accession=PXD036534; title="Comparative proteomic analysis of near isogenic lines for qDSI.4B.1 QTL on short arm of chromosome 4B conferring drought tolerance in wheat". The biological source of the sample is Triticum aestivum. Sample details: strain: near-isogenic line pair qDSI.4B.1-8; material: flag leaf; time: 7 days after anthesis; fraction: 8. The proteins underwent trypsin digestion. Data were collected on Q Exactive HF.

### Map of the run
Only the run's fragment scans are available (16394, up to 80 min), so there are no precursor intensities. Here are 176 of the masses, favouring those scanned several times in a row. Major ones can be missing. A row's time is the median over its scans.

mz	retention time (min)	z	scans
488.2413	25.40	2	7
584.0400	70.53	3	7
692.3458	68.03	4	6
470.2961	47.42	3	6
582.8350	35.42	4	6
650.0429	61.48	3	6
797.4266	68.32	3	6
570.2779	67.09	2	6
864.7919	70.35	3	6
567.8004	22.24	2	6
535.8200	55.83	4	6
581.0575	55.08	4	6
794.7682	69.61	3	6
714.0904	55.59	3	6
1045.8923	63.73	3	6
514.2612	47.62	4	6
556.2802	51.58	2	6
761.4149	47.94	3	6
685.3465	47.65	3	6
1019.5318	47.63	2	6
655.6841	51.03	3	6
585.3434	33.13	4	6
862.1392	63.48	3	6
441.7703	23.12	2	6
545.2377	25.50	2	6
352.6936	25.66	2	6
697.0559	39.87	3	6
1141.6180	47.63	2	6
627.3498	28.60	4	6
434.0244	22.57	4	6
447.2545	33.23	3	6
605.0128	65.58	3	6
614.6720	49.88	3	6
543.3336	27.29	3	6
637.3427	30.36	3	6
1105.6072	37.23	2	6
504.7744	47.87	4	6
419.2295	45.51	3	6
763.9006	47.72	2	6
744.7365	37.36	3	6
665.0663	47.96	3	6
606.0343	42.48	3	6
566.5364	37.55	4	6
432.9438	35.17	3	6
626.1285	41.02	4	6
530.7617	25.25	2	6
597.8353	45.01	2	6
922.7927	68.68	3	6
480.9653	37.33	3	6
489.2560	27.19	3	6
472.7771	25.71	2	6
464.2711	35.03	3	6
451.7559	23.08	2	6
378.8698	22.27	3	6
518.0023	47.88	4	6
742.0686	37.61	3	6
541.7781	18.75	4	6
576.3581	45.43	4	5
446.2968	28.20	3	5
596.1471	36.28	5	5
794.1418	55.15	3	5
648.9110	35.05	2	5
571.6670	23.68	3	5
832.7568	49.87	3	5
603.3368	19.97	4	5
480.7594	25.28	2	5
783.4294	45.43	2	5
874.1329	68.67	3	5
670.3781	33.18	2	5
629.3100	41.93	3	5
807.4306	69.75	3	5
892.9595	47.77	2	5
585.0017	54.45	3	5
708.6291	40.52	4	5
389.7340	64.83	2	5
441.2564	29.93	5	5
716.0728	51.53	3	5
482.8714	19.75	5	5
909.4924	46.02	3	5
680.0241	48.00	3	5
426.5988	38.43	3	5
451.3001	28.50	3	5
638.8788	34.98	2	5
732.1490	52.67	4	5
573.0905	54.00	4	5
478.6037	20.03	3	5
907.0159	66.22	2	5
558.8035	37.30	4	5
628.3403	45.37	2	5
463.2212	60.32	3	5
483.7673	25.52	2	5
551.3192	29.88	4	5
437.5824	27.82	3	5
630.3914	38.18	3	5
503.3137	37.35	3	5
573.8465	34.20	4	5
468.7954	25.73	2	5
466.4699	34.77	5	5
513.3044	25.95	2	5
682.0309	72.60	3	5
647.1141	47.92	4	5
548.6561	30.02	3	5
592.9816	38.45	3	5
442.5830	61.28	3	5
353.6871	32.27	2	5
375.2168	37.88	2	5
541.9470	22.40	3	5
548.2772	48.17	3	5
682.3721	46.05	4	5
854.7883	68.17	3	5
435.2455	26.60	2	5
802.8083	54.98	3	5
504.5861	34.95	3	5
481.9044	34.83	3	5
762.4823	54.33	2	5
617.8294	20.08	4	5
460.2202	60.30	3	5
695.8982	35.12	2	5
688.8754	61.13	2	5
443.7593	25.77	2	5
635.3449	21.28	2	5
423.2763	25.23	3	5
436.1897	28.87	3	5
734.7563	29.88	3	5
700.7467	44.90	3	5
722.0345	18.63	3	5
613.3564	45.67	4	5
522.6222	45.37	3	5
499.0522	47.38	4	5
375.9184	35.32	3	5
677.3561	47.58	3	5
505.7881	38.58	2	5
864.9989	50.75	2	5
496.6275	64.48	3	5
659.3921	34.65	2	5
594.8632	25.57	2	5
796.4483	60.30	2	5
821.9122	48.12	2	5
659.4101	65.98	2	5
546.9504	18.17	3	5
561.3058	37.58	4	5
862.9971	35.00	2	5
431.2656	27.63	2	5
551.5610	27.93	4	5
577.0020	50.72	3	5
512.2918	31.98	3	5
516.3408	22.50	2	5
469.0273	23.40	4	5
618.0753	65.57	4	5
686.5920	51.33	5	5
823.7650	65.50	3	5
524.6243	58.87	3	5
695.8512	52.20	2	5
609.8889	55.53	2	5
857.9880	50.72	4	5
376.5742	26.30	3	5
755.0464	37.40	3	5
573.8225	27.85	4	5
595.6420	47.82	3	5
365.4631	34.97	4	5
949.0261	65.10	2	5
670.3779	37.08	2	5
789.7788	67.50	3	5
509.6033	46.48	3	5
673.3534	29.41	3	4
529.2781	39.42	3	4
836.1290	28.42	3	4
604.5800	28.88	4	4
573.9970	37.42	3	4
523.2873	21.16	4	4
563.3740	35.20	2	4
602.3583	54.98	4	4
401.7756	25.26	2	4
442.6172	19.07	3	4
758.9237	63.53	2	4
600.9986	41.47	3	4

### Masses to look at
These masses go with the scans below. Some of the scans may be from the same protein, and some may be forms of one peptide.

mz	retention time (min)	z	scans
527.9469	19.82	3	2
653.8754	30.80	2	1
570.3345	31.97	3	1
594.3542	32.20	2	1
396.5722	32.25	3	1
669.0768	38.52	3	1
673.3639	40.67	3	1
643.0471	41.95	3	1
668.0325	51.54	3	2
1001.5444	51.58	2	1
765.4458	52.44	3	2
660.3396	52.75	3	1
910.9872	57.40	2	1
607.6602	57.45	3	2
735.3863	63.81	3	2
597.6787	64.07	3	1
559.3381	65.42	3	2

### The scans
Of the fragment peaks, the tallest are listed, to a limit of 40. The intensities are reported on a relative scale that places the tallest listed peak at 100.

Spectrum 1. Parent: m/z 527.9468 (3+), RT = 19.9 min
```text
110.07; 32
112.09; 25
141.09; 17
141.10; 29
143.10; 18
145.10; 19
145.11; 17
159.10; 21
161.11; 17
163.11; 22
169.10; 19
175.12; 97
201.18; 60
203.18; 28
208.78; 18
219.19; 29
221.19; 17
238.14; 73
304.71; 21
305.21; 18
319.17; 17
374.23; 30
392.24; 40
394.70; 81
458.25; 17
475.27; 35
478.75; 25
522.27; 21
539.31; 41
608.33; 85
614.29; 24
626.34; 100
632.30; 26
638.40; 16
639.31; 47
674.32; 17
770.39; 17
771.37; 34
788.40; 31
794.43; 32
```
Suggested sequence: (+304.21)-SFSPAPTDSGRR
Match probability: 99%
Matched peaks: Imm-R-NH3 at 112.09 | PA-CO internal at 141.10 | PA internal at 169.10 | y(1) at 175.12 | y(4)²⁺ at 238.14 | intact tag at 305.21 | b(1) at 392.24 | y(7)²⁺ at 394.70 | y(4)-NH3 at 458.25 | y(4) at 475.27 | y(9)²⁺ at 478.75 | y(10)²⁺ at 522.27 | b(2) at 539.31 | b(3)-H2O at 608.33 | PTDSGR internal at 614.29 | b(3) at 626.34 | y(6)-NH3 at 674.32 | y(7)-H2O at 770.39 | y(7)-NH3 at 771.37 | y(7) at 788.40 | b(5) at 794.43

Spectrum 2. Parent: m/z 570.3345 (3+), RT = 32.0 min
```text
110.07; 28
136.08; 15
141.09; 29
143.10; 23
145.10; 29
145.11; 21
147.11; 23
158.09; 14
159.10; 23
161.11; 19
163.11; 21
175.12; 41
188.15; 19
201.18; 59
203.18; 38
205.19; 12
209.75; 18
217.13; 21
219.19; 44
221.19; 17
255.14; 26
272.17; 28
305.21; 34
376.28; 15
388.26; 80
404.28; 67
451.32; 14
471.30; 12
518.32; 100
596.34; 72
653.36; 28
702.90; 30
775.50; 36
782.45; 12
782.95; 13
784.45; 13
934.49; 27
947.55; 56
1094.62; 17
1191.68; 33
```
Suggested sequence: (+304.21)-VNPFGDAK(+304.21)PR
Match probability: 99%
Matched peaks: y(1)-NH3 at 158.09 | y(1) at 175.12 | y(2)-NH3 at 255.14 | y(2) at 272.17 | intact tag at 305.21 | a(1) at 376.28 | y(4)²⁺ at 388.26 | b(1) at 404.28 | b(2) at 518.32 | y(8)²⁺ at 596.34 | y(9)²⁺ at 653.36 | y(4) at 775.50 | b(6) at 934.49 | y(6) at 947.55 | y(7) at 1094.62 | y(8) at 1191.68

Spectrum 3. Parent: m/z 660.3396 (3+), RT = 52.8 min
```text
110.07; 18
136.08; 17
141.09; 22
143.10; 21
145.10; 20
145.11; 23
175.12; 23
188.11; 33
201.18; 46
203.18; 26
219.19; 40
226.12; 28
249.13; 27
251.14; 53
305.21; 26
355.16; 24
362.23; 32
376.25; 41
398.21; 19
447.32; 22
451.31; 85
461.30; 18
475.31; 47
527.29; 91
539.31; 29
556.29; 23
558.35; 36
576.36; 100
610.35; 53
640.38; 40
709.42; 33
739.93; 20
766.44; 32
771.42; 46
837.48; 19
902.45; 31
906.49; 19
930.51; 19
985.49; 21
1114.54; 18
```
Suggested sequence: (+304.21)-GLTPQEM(+15.99)MMLPTGPR
Match probability: 95%
Matched peaks: y(1) at 175.12 | intact tag at 305.21 | PQE internal at 355.16 | b(1) at 362.23 | a(2) at 447.32 | b(2) at 475.31 | y(5) at 527.29 | b(3)-H2O at 558.35 | b(3) at 576.36 | y(6) at 640.38 | y(7) at 771.42 | y(8) at 902.45 | b(6) at 930.51 | y(9)-CH4SO at 985.49 | y(10)-CH4SO at 1114.54

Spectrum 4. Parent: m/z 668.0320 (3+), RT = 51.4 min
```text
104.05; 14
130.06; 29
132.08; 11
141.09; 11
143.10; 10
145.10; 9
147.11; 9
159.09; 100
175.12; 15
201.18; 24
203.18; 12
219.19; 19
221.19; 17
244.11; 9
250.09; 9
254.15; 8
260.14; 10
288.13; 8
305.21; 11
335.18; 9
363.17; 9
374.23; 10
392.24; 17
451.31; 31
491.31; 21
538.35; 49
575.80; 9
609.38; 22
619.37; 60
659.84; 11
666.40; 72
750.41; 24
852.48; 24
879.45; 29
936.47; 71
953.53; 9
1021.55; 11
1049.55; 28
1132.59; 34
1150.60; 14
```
Suggested sequence: (+304.21)-SVQMEGLTWGASK(+304.21)
Match probability: 99%
Matched peaks: Imm-M at 104.05 | Imm-W at 159.09 | WG internal at 244.11 | TW-CO internal at 260.14 | TW internal at 288.13 | intact tag at 305.21 | b(1) at 392.24 | y(1) at 451.31 | b(2) at 491.31 | y(2) at 538.35 | y(3) at 609.38 | b(3) at 619.37 | y(4) at 666.40 | b(4) at 750.41 | y(5) at 852.48 | b(5) at 879.45 | b(6) at 936.47 | y(6) at 953.53 | a(7) at 1021.55 | b(7) at 1049.55 | b(8)-H2O at 1132.59 | b(8) at 1150.60

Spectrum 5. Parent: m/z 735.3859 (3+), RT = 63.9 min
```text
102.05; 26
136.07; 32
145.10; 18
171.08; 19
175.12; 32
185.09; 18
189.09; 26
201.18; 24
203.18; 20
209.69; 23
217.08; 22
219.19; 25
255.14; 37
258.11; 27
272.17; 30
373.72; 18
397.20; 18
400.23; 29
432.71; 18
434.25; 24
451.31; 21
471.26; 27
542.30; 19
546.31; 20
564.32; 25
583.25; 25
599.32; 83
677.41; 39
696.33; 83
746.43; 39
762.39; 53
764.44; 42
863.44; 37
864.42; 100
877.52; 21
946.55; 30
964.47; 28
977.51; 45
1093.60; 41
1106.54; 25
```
Suggested sequence: (+304.21)-GTTLSLSEFTTYGAAGAPR
Match probability: 99%
Matched peaks: Imm-E at 102.05 | Imm-Y at 136.07 | y(1) at 175.12 | SE-CO internal at 189.09 | SE internal at 217.08 | y(2)-NH3 at 255.14 | y(2) at 272.17 | y(4) at 400.23 | y(5) at 471.26 | y(6) at 542.30 | b(3)-H2O at 546.31 | b(3) at 564.32 | y(7) at 599.32 | b(4) at 677.41 | b(5)-H2O at 746.43 | y(8) at 762.39 | b(5) at 764.44 | y(9) at 863.44 | b(6) at 877.52 | b(7)-H2O at 946.55 | y(10) at 964.47 | b(8) at 1093.60

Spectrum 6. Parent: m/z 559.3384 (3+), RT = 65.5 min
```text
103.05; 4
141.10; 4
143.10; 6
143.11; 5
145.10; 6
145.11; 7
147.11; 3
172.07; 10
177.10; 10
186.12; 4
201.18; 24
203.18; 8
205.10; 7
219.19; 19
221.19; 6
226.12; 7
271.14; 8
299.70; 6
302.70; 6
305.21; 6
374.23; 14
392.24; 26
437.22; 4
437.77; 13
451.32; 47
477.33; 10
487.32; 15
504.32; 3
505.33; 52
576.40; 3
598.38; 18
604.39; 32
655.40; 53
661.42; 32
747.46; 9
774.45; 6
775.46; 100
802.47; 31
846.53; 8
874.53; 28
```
Suggested sequence: unidentified

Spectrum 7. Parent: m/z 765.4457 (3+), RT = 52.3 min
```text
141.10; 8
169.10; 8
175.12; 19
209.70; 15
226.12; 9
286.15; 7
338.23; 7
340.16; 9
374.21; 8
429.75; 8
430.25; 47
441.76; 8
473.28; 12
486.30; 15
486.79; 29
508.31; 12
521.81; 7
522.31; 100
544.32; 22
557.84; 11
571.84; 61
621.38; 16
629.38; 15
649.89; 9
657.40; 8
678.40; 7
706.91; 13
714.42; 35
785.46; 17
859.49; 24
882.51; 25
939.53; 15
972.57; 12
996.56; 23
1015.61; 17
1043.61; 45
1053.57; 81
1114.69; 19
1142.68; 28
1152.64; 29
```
Suggested sequence: (+304.21)-SRPVDLAVVGGGPAGLAVAQR
Match probability: 99%
Matched peaks: PA-CO internal at 141.10 | PA internal at 169.10 | y(1) at 175.12 | GPA internal at 226.12 | y(2)-NH3 at 286.15 | y(3) at 374.21 | b(5)²⁺ at 430.25 | y(9)²⁺ at 441.76 | y(4) at 473.28 | b(6)²⁺ at 486.79 | b(7)²⁺ at 522.31 | y(5) at 544.32 | b(8)²⁺ at 571.84 | b(9)²⁺ at 621.38 | b(10)²⁺ at 649.89 | y(6) at 657.40 | b(11)²⁺ at 678.40 | b(12)²⁺ at 706.91 | y(7) at 714.42 | y(8) at 785.46 | b(5) at 859.49 | y(9) at 882.51 | y(10) at 939.53 | b(6) at 972.57 | y(11) at 996.56 | a(7) at 1015.61 | b(7) at 1043.61 | y(12) at 1053.57 | a(8) at 1114.69 | b(8) at 1142.68 | y(13) at 1152.64

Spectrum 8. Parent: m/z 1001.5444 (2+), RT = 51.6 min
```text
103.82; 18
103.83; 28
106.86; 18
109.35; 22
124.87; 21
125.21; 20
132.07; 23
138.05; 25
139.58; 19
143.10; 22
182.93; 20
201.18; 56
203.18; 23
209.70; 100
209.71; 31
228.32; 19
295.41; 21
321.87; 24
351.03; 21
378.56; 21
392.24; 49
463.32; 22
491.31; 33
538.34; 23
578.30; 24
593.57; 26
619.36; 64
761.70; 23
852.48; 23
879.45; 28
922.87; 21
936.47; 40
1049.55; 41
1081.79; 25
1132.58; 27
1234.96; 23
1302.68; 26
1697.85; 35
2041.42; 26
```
The same neutral mass as scan 4, in a different charge state and at about the same time. Shared peaks include scan 4's b(1), b(2), b(3), b(5), b(6), b(7), y(2) and y(5).
Suggested sequence: (+304.21)-SVQMEGLTWGASK(+304.21)
Match probability: 99%
Matched peaks: b(1) at 392.24 | a(2) at 463.32 | b(2) at 491.31 | y(2) at 538.34 | b(3) at 619.36 | y(5) at 852.48 | b(5) at 879.45 | b(6) at 936.47 | b(7) at 1049.55 | b(8)-H2O at 1132.58

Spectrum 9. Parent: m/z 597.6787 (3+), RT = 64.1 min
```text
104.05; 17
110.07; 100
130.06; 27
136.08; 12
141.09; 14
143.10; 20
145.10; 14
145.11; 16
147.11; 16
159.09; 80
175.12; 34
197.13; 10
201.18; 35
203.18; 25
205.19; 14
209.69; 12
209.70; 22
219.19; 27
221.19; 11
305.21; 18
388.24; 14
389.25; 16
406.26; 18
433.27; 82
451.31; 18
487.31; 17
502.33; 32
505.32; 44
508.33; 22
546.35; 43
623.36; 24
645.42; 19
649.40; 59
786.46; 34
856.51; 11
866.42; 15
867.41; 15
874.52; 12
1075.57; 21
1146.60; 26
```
Suggested sequence: (+304.21)-QIVAGTMHFITIR
Match probability: 99%
Matched peaks: Imm-M at 104.05 | Imm-H at 110.07 | y(1) at 175.12 | intact tag at 305.21 | y(3) at 389.25 | b(1) at 433.27 | y(4) at 502.33 | b(2) at 546.35 | b(3) at 645.42 | y(5) at 649.40 | y(6) at 786.46 | b(6)-H2O at 856.51 | b(6) at 874.52 | y(9) at 1075.57 | y(10) at 1146.60

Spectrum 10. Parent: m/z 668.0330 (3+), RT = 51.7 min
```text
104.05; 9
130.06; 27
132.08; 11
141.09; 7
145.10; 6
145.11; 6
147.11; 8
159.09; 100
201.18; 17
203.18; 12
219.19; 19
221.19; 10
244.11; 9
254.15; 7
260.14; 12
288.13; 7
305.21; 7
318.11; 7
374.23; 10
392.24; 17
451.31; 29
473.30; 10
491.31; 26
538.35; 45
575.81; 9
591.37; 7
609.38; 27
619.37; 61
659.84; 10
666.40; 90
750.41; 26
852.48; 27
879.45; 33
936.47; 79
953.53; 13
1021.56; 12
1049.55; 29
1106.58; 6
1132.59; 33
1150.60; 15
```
Same neutral mass as scan 8, in a different charge state and at about the same time. Recurring here: that scan's b(1), b(2), b(3), b(5), b(6), b(7), y(2) and y(5).
Suggested sequence: (+304.21)-SVQMEGLTWGASK(+304.21)
Match probability: 99%
Matched peaks: Imm-M at 104.05 | Imm-W at 159.09 | WG internal at 244.11 | TW-CO internal at 260.14 | TW internal at 288.13 | intact tag at 305.21 | MEG internal at 318.11 | b(1) at 392.24 | y(1) at 451.31 | b(2)-H2O at 473.30 | b(2) at 491.31 | y(2) at 538.35 | a(3) at 591.37 | y(3) at 609.38 | b(3) at 619.37 | y(4) at 666.40 | b(4) at 750.41 | y(5) at 852.48 | b(5) at 879.45 | b(6) at 936.47 | y(6) at 953.53 | a(7) at 1021.56 | b(7) at 1049.55 | b(8)-H2O at 1132.59 | b(8) at 1150.60

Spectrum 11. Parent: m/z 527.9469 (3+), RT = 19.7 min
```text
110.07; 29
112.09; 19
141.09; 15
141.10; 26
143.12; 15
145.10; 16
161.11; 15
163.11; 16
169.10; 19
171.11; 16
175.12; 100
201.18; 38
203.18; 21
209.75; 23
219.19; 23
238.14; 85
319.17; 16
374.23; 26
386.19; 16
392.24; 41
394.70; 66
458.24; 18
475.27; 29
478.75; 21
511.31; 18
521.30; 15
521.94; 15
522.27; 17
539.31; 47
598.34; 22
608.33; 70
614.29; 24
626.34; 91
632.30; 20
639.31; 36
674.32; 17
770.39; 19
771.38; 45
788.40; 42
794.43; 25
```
Same precursor as scan 1 and at about the same time. Recurring here: scan 1's b(3), b(5), y(1), y(4), y(4)²⁺, y(7), y(7)²⁺ and y(9)²⁺.
Suggested sequence: (+304.21)-SFSPAPTDSGRR
Match probability: 99%
Matched peaks: Imm-R-NH3 at 112.09 | PA-CO internal at 141.10 | PA internal at 169.10 | y(1) at 175.12 | y(4)²⁺ at 238.14 | y(7)-NH3²⁺ at 386.19 | b(1) at 392.24 | y(7)²⁺ at 394.70 | y(4)-NH3 at 458.24 | y(4) at 475.27 | y(9)²⁺ at 478.75 | a(2) at 511.31 | b(2)-H2O at 521.30 | parent-H2O³⁺ at 521.94 | b(2) at 539.31 | a(3) at 598.34 | b(3)-H2O at 608.33 | PTDSGR internal at 614.29 | b(3) at 626.34 | y(6)-NH3 at 674.32 | y(7)-H2O at 770.39 | y(7)-NH3 at 771.38 | y(7) at 788.40 | b(5) at 794.43

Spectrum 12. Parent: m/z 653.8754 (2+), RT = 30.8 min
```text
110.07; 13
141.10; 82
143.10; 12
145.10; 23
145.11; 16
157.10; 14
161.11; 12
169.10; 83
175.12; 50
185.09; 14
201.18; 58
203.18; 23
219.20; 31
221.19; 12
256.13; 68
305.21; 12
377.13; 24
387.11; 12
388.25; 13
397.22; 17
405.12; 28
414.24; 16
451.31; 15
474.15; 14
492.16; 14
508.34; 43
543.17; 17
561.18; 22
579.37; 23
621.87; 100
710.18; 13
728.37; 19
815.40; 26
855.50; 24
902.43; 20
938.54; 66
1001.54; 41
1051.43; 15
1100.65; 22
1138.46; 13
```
Suggested sequence: (+304.21)-M(+15.99)SLLQPAAR
Match probability: 90%
Matched peaks: y(1) at 175.12 | y(4)-NH3 at 397.22 | y(4) at 414.24 | parent-CH4SO²⁺ at 621.87 | y(8) at 855.50

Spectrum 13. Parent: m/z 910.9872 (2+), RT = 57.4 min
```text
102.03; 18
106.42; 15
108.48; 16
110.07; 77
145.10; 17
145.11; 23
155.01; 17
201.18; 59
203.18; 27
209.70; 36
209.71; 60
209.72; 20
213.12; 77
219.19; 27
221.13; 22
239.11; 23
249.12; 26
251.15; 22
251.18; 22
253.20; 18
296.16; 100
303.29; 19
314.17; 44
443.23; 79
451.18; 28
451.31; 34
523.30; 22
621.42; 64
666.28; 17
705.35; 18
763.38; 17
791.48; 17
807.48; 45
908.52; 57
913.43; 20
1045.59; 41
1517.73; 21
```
Suggested sequence: (+42.01)-AVTFSDLHTADGLK(+304.21)
Match probability: 99%
Matched peaks: Imm-H at 110.07 | b(2) at 213.12 | TF-CO internal at 221.13 | HT internal at 239.11 | TF internal at 249.12 | b(3)-H2O at 296.16 | b(3) at 314.17 | b(4)-H2O at 443.23 | TFSD internal at 451.18 | y(1) at 451.31 | y(7)²⁺ at 523.30 | y(3) at 621.42 | y(5) at 807.48 | y(6) at 908.52 | b(8) at 913.43 | y(7) at 1045.59

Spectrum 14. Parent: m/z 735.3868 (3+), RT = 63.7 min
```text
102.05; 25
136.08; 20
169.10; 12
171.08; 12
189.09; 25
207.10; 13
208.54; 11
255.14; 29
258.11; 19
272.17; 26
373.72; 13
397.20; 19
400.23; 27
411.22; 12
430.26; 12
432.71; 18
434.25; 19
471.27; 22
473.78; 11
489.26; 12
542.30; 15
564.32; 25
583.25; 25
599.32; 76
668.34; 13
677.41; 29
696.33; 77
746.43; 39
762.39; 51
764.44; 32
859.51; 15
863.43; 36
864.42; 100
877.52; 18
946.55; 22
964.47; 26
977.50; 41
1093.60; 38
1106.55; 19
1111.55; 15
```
Same precursor as scan 5 and at about the same time. Recurring here: scan 5's b(8), y(2), y(4), y(5), y(6), y(7), y(8) and y(9).
Suggested sequence: (+304.21)-GTTLSLSEFTTYGAAGAPR
Match probability: 99%
Matched peaks: Imm-E at 102.05 | Imm-Y at 136.08 | AP internal at 169.10 | y(2)-NH3 at 255.14 | y(2) at 272.17 | y(4) at 400.23 | y(5) at 471.27 | y(6) at 542.30 | b(3) at 564.32 | y(7) at 599.32 | b(4) at 677.41 | b(5)-H2O at 746.43 | y(8) at 762.39 | b(5) at 764.44 | b(6)-H2O at 859.51 | y(9) at 863.43 | b(6) at 877.52 | b(7)-H2O at 946.55 | b(8) at 1093.60 | y(11) at 1111.55

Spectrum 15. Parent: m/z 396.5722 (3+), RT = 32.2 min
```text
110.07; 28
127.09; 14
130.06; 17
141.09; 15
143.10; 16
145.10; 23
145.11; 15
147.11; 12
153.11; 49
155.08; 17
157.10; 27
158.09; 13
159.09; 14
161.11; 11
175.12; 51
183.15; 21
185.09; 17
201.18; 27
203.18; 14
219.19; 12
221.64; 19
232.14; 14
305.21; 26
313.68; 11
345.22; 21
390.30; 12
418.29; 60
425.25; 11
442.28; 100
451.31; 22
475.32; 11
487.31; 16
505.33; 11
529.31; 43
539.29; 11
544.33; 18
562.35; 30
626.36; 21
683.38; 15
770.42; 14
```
Suggested sequence: (+304.21)-LSGPSPLGR
Match probability: 99%
Matched peaks: GP-CO internal at 127.09 | GP internal at 155.08 | PS-CO internal at 157.10 | y(1)-NH3 at 158.09 | y(1) at 175.12 | PS internal at 185.09 | y(4)²⁺ at 221.64 | y(2) at 232.14 | y(6)²⁺ at 313.68 | y(3) at 345.22 | a(1) at 390.30 | b(1) at 418.29 | y(4)-NH3 at 425.25 | y(4) at 442.28 | b(2)-H2O at 487.31 | b(2) at 505.33 | y(5) at 529.31 | b(3)-H2O at 544.33 | b(3) at 562.35 | y(6) at 626.36 | y(7) at 683.38 | y(8) at 770.42

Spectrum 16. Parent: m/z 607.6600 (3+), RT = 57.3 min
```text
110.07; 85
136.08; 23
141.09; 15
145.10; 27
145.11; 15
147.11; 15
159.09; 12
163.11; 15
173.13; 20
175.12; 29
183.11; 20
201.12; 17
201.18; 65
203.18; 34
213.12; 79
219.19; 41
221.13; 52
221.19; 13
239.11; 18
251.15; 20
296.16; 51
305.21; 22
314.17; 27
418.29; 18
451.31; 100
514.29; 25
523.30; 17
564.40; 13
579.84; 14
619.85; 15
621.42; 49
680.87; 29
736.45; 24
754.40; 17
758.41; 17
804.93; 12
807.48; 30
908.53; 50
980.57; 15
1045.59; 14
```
The same neutral mass as scan 13, in a different charge state and at about the same time. The peaks in common include that scan's b(2), b(3), y(1), y(3), y(5), y(6), y(7) and y(7)²⁺.
Suggested sequence: (+42.01)-AVTFSDLHTADGLK(+304.21)
Match probability: 99%
Matched peaks: Imm-H at 110.07 | VT-CO internal at 173.13 | VT-H2O internal at 183.11 | VT internal at 201.12 | b(2) at 213.12 | HT internal at 239.11 | LH internal at 251.15 | b(3)-H2O at 296.16 | intact tag at 305.21 | b(3) at 314.17 | y(1) at 451.31 | y(7)-H2O²⁺ at 514.29 | y(7)²⁺ at 523.30 | y(2) at 564.40 | y(8)²⁺ at 579.84 | y(3) at 621.42 | y(10)²⁺ at 680.87 | y(4) at 736.45 | y(11)²⁺ at 754.40 | y(12)²⁺ at 804.93 | y(5) at 807.48 | y(6) at 908.53 | y(7) at 1045.59

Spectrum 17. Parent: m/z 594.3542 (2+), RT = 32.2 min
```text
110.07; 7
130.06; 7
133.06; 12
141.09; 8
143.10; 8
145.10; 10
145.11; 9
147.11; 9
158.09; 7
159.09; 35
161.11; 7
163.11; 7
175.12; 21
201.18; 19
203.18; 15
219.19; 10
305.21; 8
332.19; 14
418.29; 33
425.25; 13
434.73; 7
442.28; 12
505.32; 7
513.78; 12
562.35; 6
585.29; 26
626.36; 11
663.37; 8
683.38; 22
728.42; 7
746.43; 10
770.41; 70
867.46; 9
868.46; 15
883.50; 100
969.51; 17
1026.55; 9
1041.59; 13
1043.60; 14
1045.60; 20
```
The same neutral mass as scan 15, in a different charge state and at about the same time. Shared peaks include scan 15's b(1), b(2), b(3), y(1), y(4), y(6), y(7) and y(8).
Suggested sequence: (+304.21)-LSGPSPLGR
Match probability: 99%
Matched peaks: y(1)-NH3 at 158.09 | y(1) at 175.12 | b(1) at 418.29 | y(4)-NH3 at 425.25 | y(4) at 442.28 | b(2) at 505.32 | b(3) at 562.35 | y(6) at 626.36 | y(7) at 683.38 | b(5)-H2O at 728.42 | b(5) at 746.43 | y(8) at 770.41

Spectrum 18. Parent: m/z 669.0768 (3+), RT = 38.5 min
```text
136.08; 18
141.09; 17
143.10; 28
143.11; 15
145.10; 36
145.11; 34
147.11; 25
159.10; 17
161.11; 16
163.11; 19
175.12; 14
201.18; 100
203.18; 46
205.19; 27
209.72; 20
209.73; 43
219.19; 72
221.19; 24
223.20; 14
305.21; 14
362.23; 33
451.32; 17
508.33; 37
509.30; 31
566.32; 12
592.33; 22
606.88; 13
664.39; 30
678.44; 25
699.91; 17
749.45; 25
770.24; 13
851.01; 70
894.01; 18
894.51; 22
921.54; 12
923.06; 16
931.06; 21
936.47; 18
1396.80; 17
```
Suggested sequence: (+304.21)-GFTLGK(+304.21)DAVGK(+304.21)
Match probability: 99%
Matched peaks: intact tag at 305.21 | b(1) at 362.23 | y(1) at 451.32 | y(2) at 508.33 | b(2) at 509.30 | b(3)-H2O at 592.33 | b(6)²⁺ at 606.88 | b(7)²⁺ at 664.39 | y(4) at 678.44 | b(8)²⁺ at 699.91 | b(9)²⁺ at 749.45

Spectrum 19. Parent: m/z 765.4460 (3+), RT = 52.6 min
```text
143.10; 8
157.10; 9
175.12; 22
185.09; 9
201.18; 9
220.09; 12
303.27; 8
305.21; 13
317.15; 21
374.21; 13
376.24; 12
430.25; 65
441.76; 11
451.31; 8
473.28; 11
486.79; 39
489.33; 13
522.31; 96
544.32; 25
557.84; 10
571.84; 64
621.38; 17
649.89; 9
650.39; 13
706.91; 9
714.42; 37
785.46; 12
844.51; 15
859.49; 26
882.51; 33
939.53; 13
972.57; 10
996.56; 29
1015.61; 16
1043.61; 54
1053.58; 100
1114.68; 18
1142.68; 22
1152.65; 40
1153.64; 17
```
Same precursor as scan 7 and at about the same time. The peaks in common include that scan's y(7), y(8), y(9), y(9)²⁺, y(10), y(11), y(12) and y(13).
Suggested sequence: (+304.21)-SRPVDLAVVGGGPAGLAVAQR
Match probability: 99%
Matched peaks: VG internal at 157.10 | y(1) at 175.12 | intact tag at 305.21 | y(3) at 374.21 | b(5)²⁺ at 430.25 | y(9)²⁺ at 441.76 | y(4) at 473.28 | b(6)²⁺ at 486.79 | b(7)²⁺ at 522.31 | y(5) at 544.32 | b(8)²⁺ at 571.84 | b(9)²⁺ at 621.38 | b(10)²⁺ at 649.89 | b(10)²⁺ 13C at 650.39 | b(12)²⁺ at 706.91 | y(7) at 714.42 | y(8) at 785.46 | b(5) at 859.49 | y(9) at 882.51 | y(10) at 939.53 | b(6) at 972.57 | y(11) at 996.56 | a(7) at 1015.61 | b(7) at 1043.61 | y(12) at 1053.58 | a(8) at 1114.68 | b(8) at 1142.68 | y(13) at 1152.65

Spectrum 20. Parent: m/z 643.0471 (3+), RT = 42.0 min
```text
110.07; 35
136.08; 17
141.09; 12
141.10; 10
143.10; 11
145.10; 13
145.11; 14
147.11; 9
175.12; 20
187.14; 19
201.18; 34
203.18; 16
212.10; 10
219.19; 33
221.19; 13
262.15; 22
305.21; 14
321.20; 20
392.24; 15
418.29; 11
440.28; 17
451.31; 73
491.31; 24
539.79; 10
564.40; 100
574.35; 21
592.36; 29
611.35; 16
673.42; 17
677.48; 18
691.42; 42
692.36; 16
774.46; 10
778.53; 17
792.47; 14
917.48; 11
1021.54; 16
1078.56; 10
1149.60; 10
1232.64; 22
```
Suggested sequence: (+304.21)-SVTVTNDGATILK(+304.21)
Match probability: 99%
Matched peaks: intact tag at 305.21 | b(1) at 392.24 | y(1) at 451.31 | b(2) at 491.31 | y(2) at 564.40 | b(3)-H2O at 574.35 | b(3) at 592.36 | b(4)-H2O at 673.42 | y(3) at 677.48 | b(4) at 691.42 | b(5)-H2O at 774.46 | y(4) at 778.53 | b(5) at 792.47 | b(7) at 1021.54 | b(8) at 1078.56 | b(9) at 1149.60 | b(10)-H2O at 1232.64

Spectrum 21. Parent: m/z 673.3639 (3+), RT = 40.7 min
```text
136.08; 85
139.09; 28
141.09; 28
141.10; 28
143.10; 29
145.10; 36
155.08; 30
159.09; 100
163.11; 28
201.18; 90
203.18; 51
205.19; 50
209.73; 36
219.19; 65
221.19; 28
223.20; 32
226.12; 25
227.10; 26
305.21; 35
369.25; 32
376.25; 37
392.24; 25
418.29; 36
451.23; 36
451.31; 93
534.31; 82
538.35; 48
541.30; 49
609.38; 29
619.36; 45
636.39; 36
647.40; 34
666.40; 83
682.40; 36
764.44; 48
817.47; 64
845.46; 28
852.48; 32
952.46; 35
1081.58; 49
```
Relative to scan 10, this peptide measures about 15.99 Da heavier. Shared peaks include that scan's b(1), b(3), y(1), y(2), y(3), y(4) and y(5). Shifted by that mass: scan 10's b(6) to 952.46.
Suggested sequence: (+304.21)-SVQM(+15.99)EGLTWGASK(+304.21)
Match probability: 99%
Matched peaks: Imm-W at 159.09 | intact tag at 305.21 | b(1) at 392.24 | y(1) at 451.31 | y(2) at 538.35 | y(3) at 609.38 | b(3) at 619.36 | y(4) at 666.40 | y(5) at 852.48 | b(6) at 952.46

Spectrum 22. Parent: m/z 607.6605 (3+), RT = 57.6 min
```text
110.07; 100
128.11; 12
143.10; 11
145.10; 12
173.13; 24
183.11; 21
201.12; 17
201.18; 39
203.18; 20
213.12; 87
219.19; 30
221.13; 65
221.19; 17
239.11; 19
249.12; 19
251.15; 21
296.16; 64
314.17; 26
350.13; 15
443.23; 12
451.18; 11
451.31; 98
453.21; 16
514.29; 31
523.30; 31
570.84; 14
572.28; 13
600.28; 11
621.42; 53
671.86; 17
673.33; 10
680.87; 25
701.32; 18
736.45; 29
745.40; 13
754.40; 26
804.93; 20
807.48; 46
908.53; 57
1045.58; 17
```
The same neutral mass as scan 13, at another charge and at about the same time. The peaks in common include scan 13's b(2), b(3), y(1), y(3), y(5), y(6), y(7) and y(7)²⁺.
Suggested sequence: (+42.01)-AVTFSDLHTADGLK(+304.21)
Match probability: 99%
Matched peaks: Imm-H at 110.07 | VT-CO internal at 173.13 | VT-H2O internal at 183.11 | VT internal at 201.12 | b(2) at 213.12 | TF-CO internal at 221.13 | HT internal at 239.11 | TF internal at 249.12 | LH internal at 251.15 | b(3)-H2O at 296.16 | b(3) at 314.17 | FSD internal at 350.13 | b(4)-H2O at 443.23 | TFSD internal at 451.18 | y(1) at 451.31 | SDLH internal at 453.21 | y(7)-H2O²⁺ at 514.29 | y(7)²⁺ at 523.30 | y(8)-H2O²⁺ at 570.84 | y(3) at 621.42 | y(10)-H2O²⁺ at 671.86 | y(10)²⁺ at 680.87 | y(4) at 736.45 | y(11)-H2O²⁺ at 745.40 | y(11)²⁺ at 754.40 | y(12)²⁺ at 804.93 | y(5) at 807.48 | y(6) at 908.53 | y(7) at 1045.58

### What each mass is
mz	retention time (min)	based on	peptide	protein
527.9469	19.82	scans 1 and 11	(+304.21)-SFSPAPTDSGRR	EIF4B
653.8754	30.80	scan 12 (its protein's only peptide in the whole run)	(+304.21)-M(+15.99)SLLQPAAR	T-complex protein 1 subunit delta (A0A9R1N1U5) (rests on one peptide)
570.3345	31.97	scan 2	(+304.21)-VNPFGDAK(+304.21)PR	EIF4B
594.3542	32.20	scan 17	(+304.21)-LSGPSPLGR	EIF4B
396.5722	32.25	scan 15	(+304.21)-LSGPSPLGR	EIF4B
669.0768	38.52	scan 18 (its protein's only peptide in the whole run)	(+304.21)-GFTLGK(+304.21)DAVGK(+304.21)	RRM domain-containing protein (A0A3B6RB15) (rests on one peptide)
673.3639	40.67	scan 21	(+304.21)-SVQM(+15.99)EGLTWGASK(+304.21)	Elongation factor 1-beta (P29546)
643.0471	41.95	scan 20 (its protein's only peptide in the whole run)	(+304.21)-SVTVTNDGATILK(+304.21)	T-complex protein 1 subunit beta (A0A9R1HL64) (rests on one peptide)
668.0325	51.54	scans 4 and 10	(+304.21)-SVQMEGLTWGASK(+304.21)	Elongation factor 1-beta (P29546)
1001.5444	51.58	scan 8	(+304.21)-SVQMEGLTWGASK(+304.21)	Elongation factor 1-beta (P29546)
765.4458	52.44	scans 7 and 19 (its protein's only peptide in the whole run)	(+304.21)-SRPVDLAVVGGGPAGLAVAQR	lycopene beta-cyclase (A0A9R1I8T6) (rests on one peptide)
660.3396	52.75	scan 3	(+304.21)-GLTPQEM(+15.99)MMLPTGPR	EIF4B
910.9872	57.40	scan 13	(+42.01)-AVTFSDLHTADGLK(+304.21)	Elongation factor 1-beta (P29546)
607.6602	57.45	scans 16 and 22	(+42.01)-AVTFSDLHTADGLK(+304.21)	Elongation factor 1-beta (P29546)
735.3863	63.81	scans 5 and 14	(+304.21)-GTTLSLSEFTTYGAAGAPR	EIF4B
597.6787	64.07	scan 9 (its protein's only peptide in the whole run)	(+304.21)-QIVAGTMHFITIR	Cysteine proteinase inhibitor (A0A3B6GX20) (rests on one peptide)
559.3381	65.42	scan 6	unassigned	-

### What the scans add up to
- Scans 1, 2, 3, 5, 11, 14, 15 and 17: 5 peptides of Eukaryotic translation initiation factor 4B1 (EIF4B, Q9AUJ7). These scans cover residues 62-80, 89-103, 159-170, 173-181 and 358-367 of its 527 residues.
- Scans 4, 8, 10, 13, 16, 21 and 22: 2 peptides of Elongation factor 1-beta (P29546). These scans cover residues 2-15 and 154-166 of its 216 residues.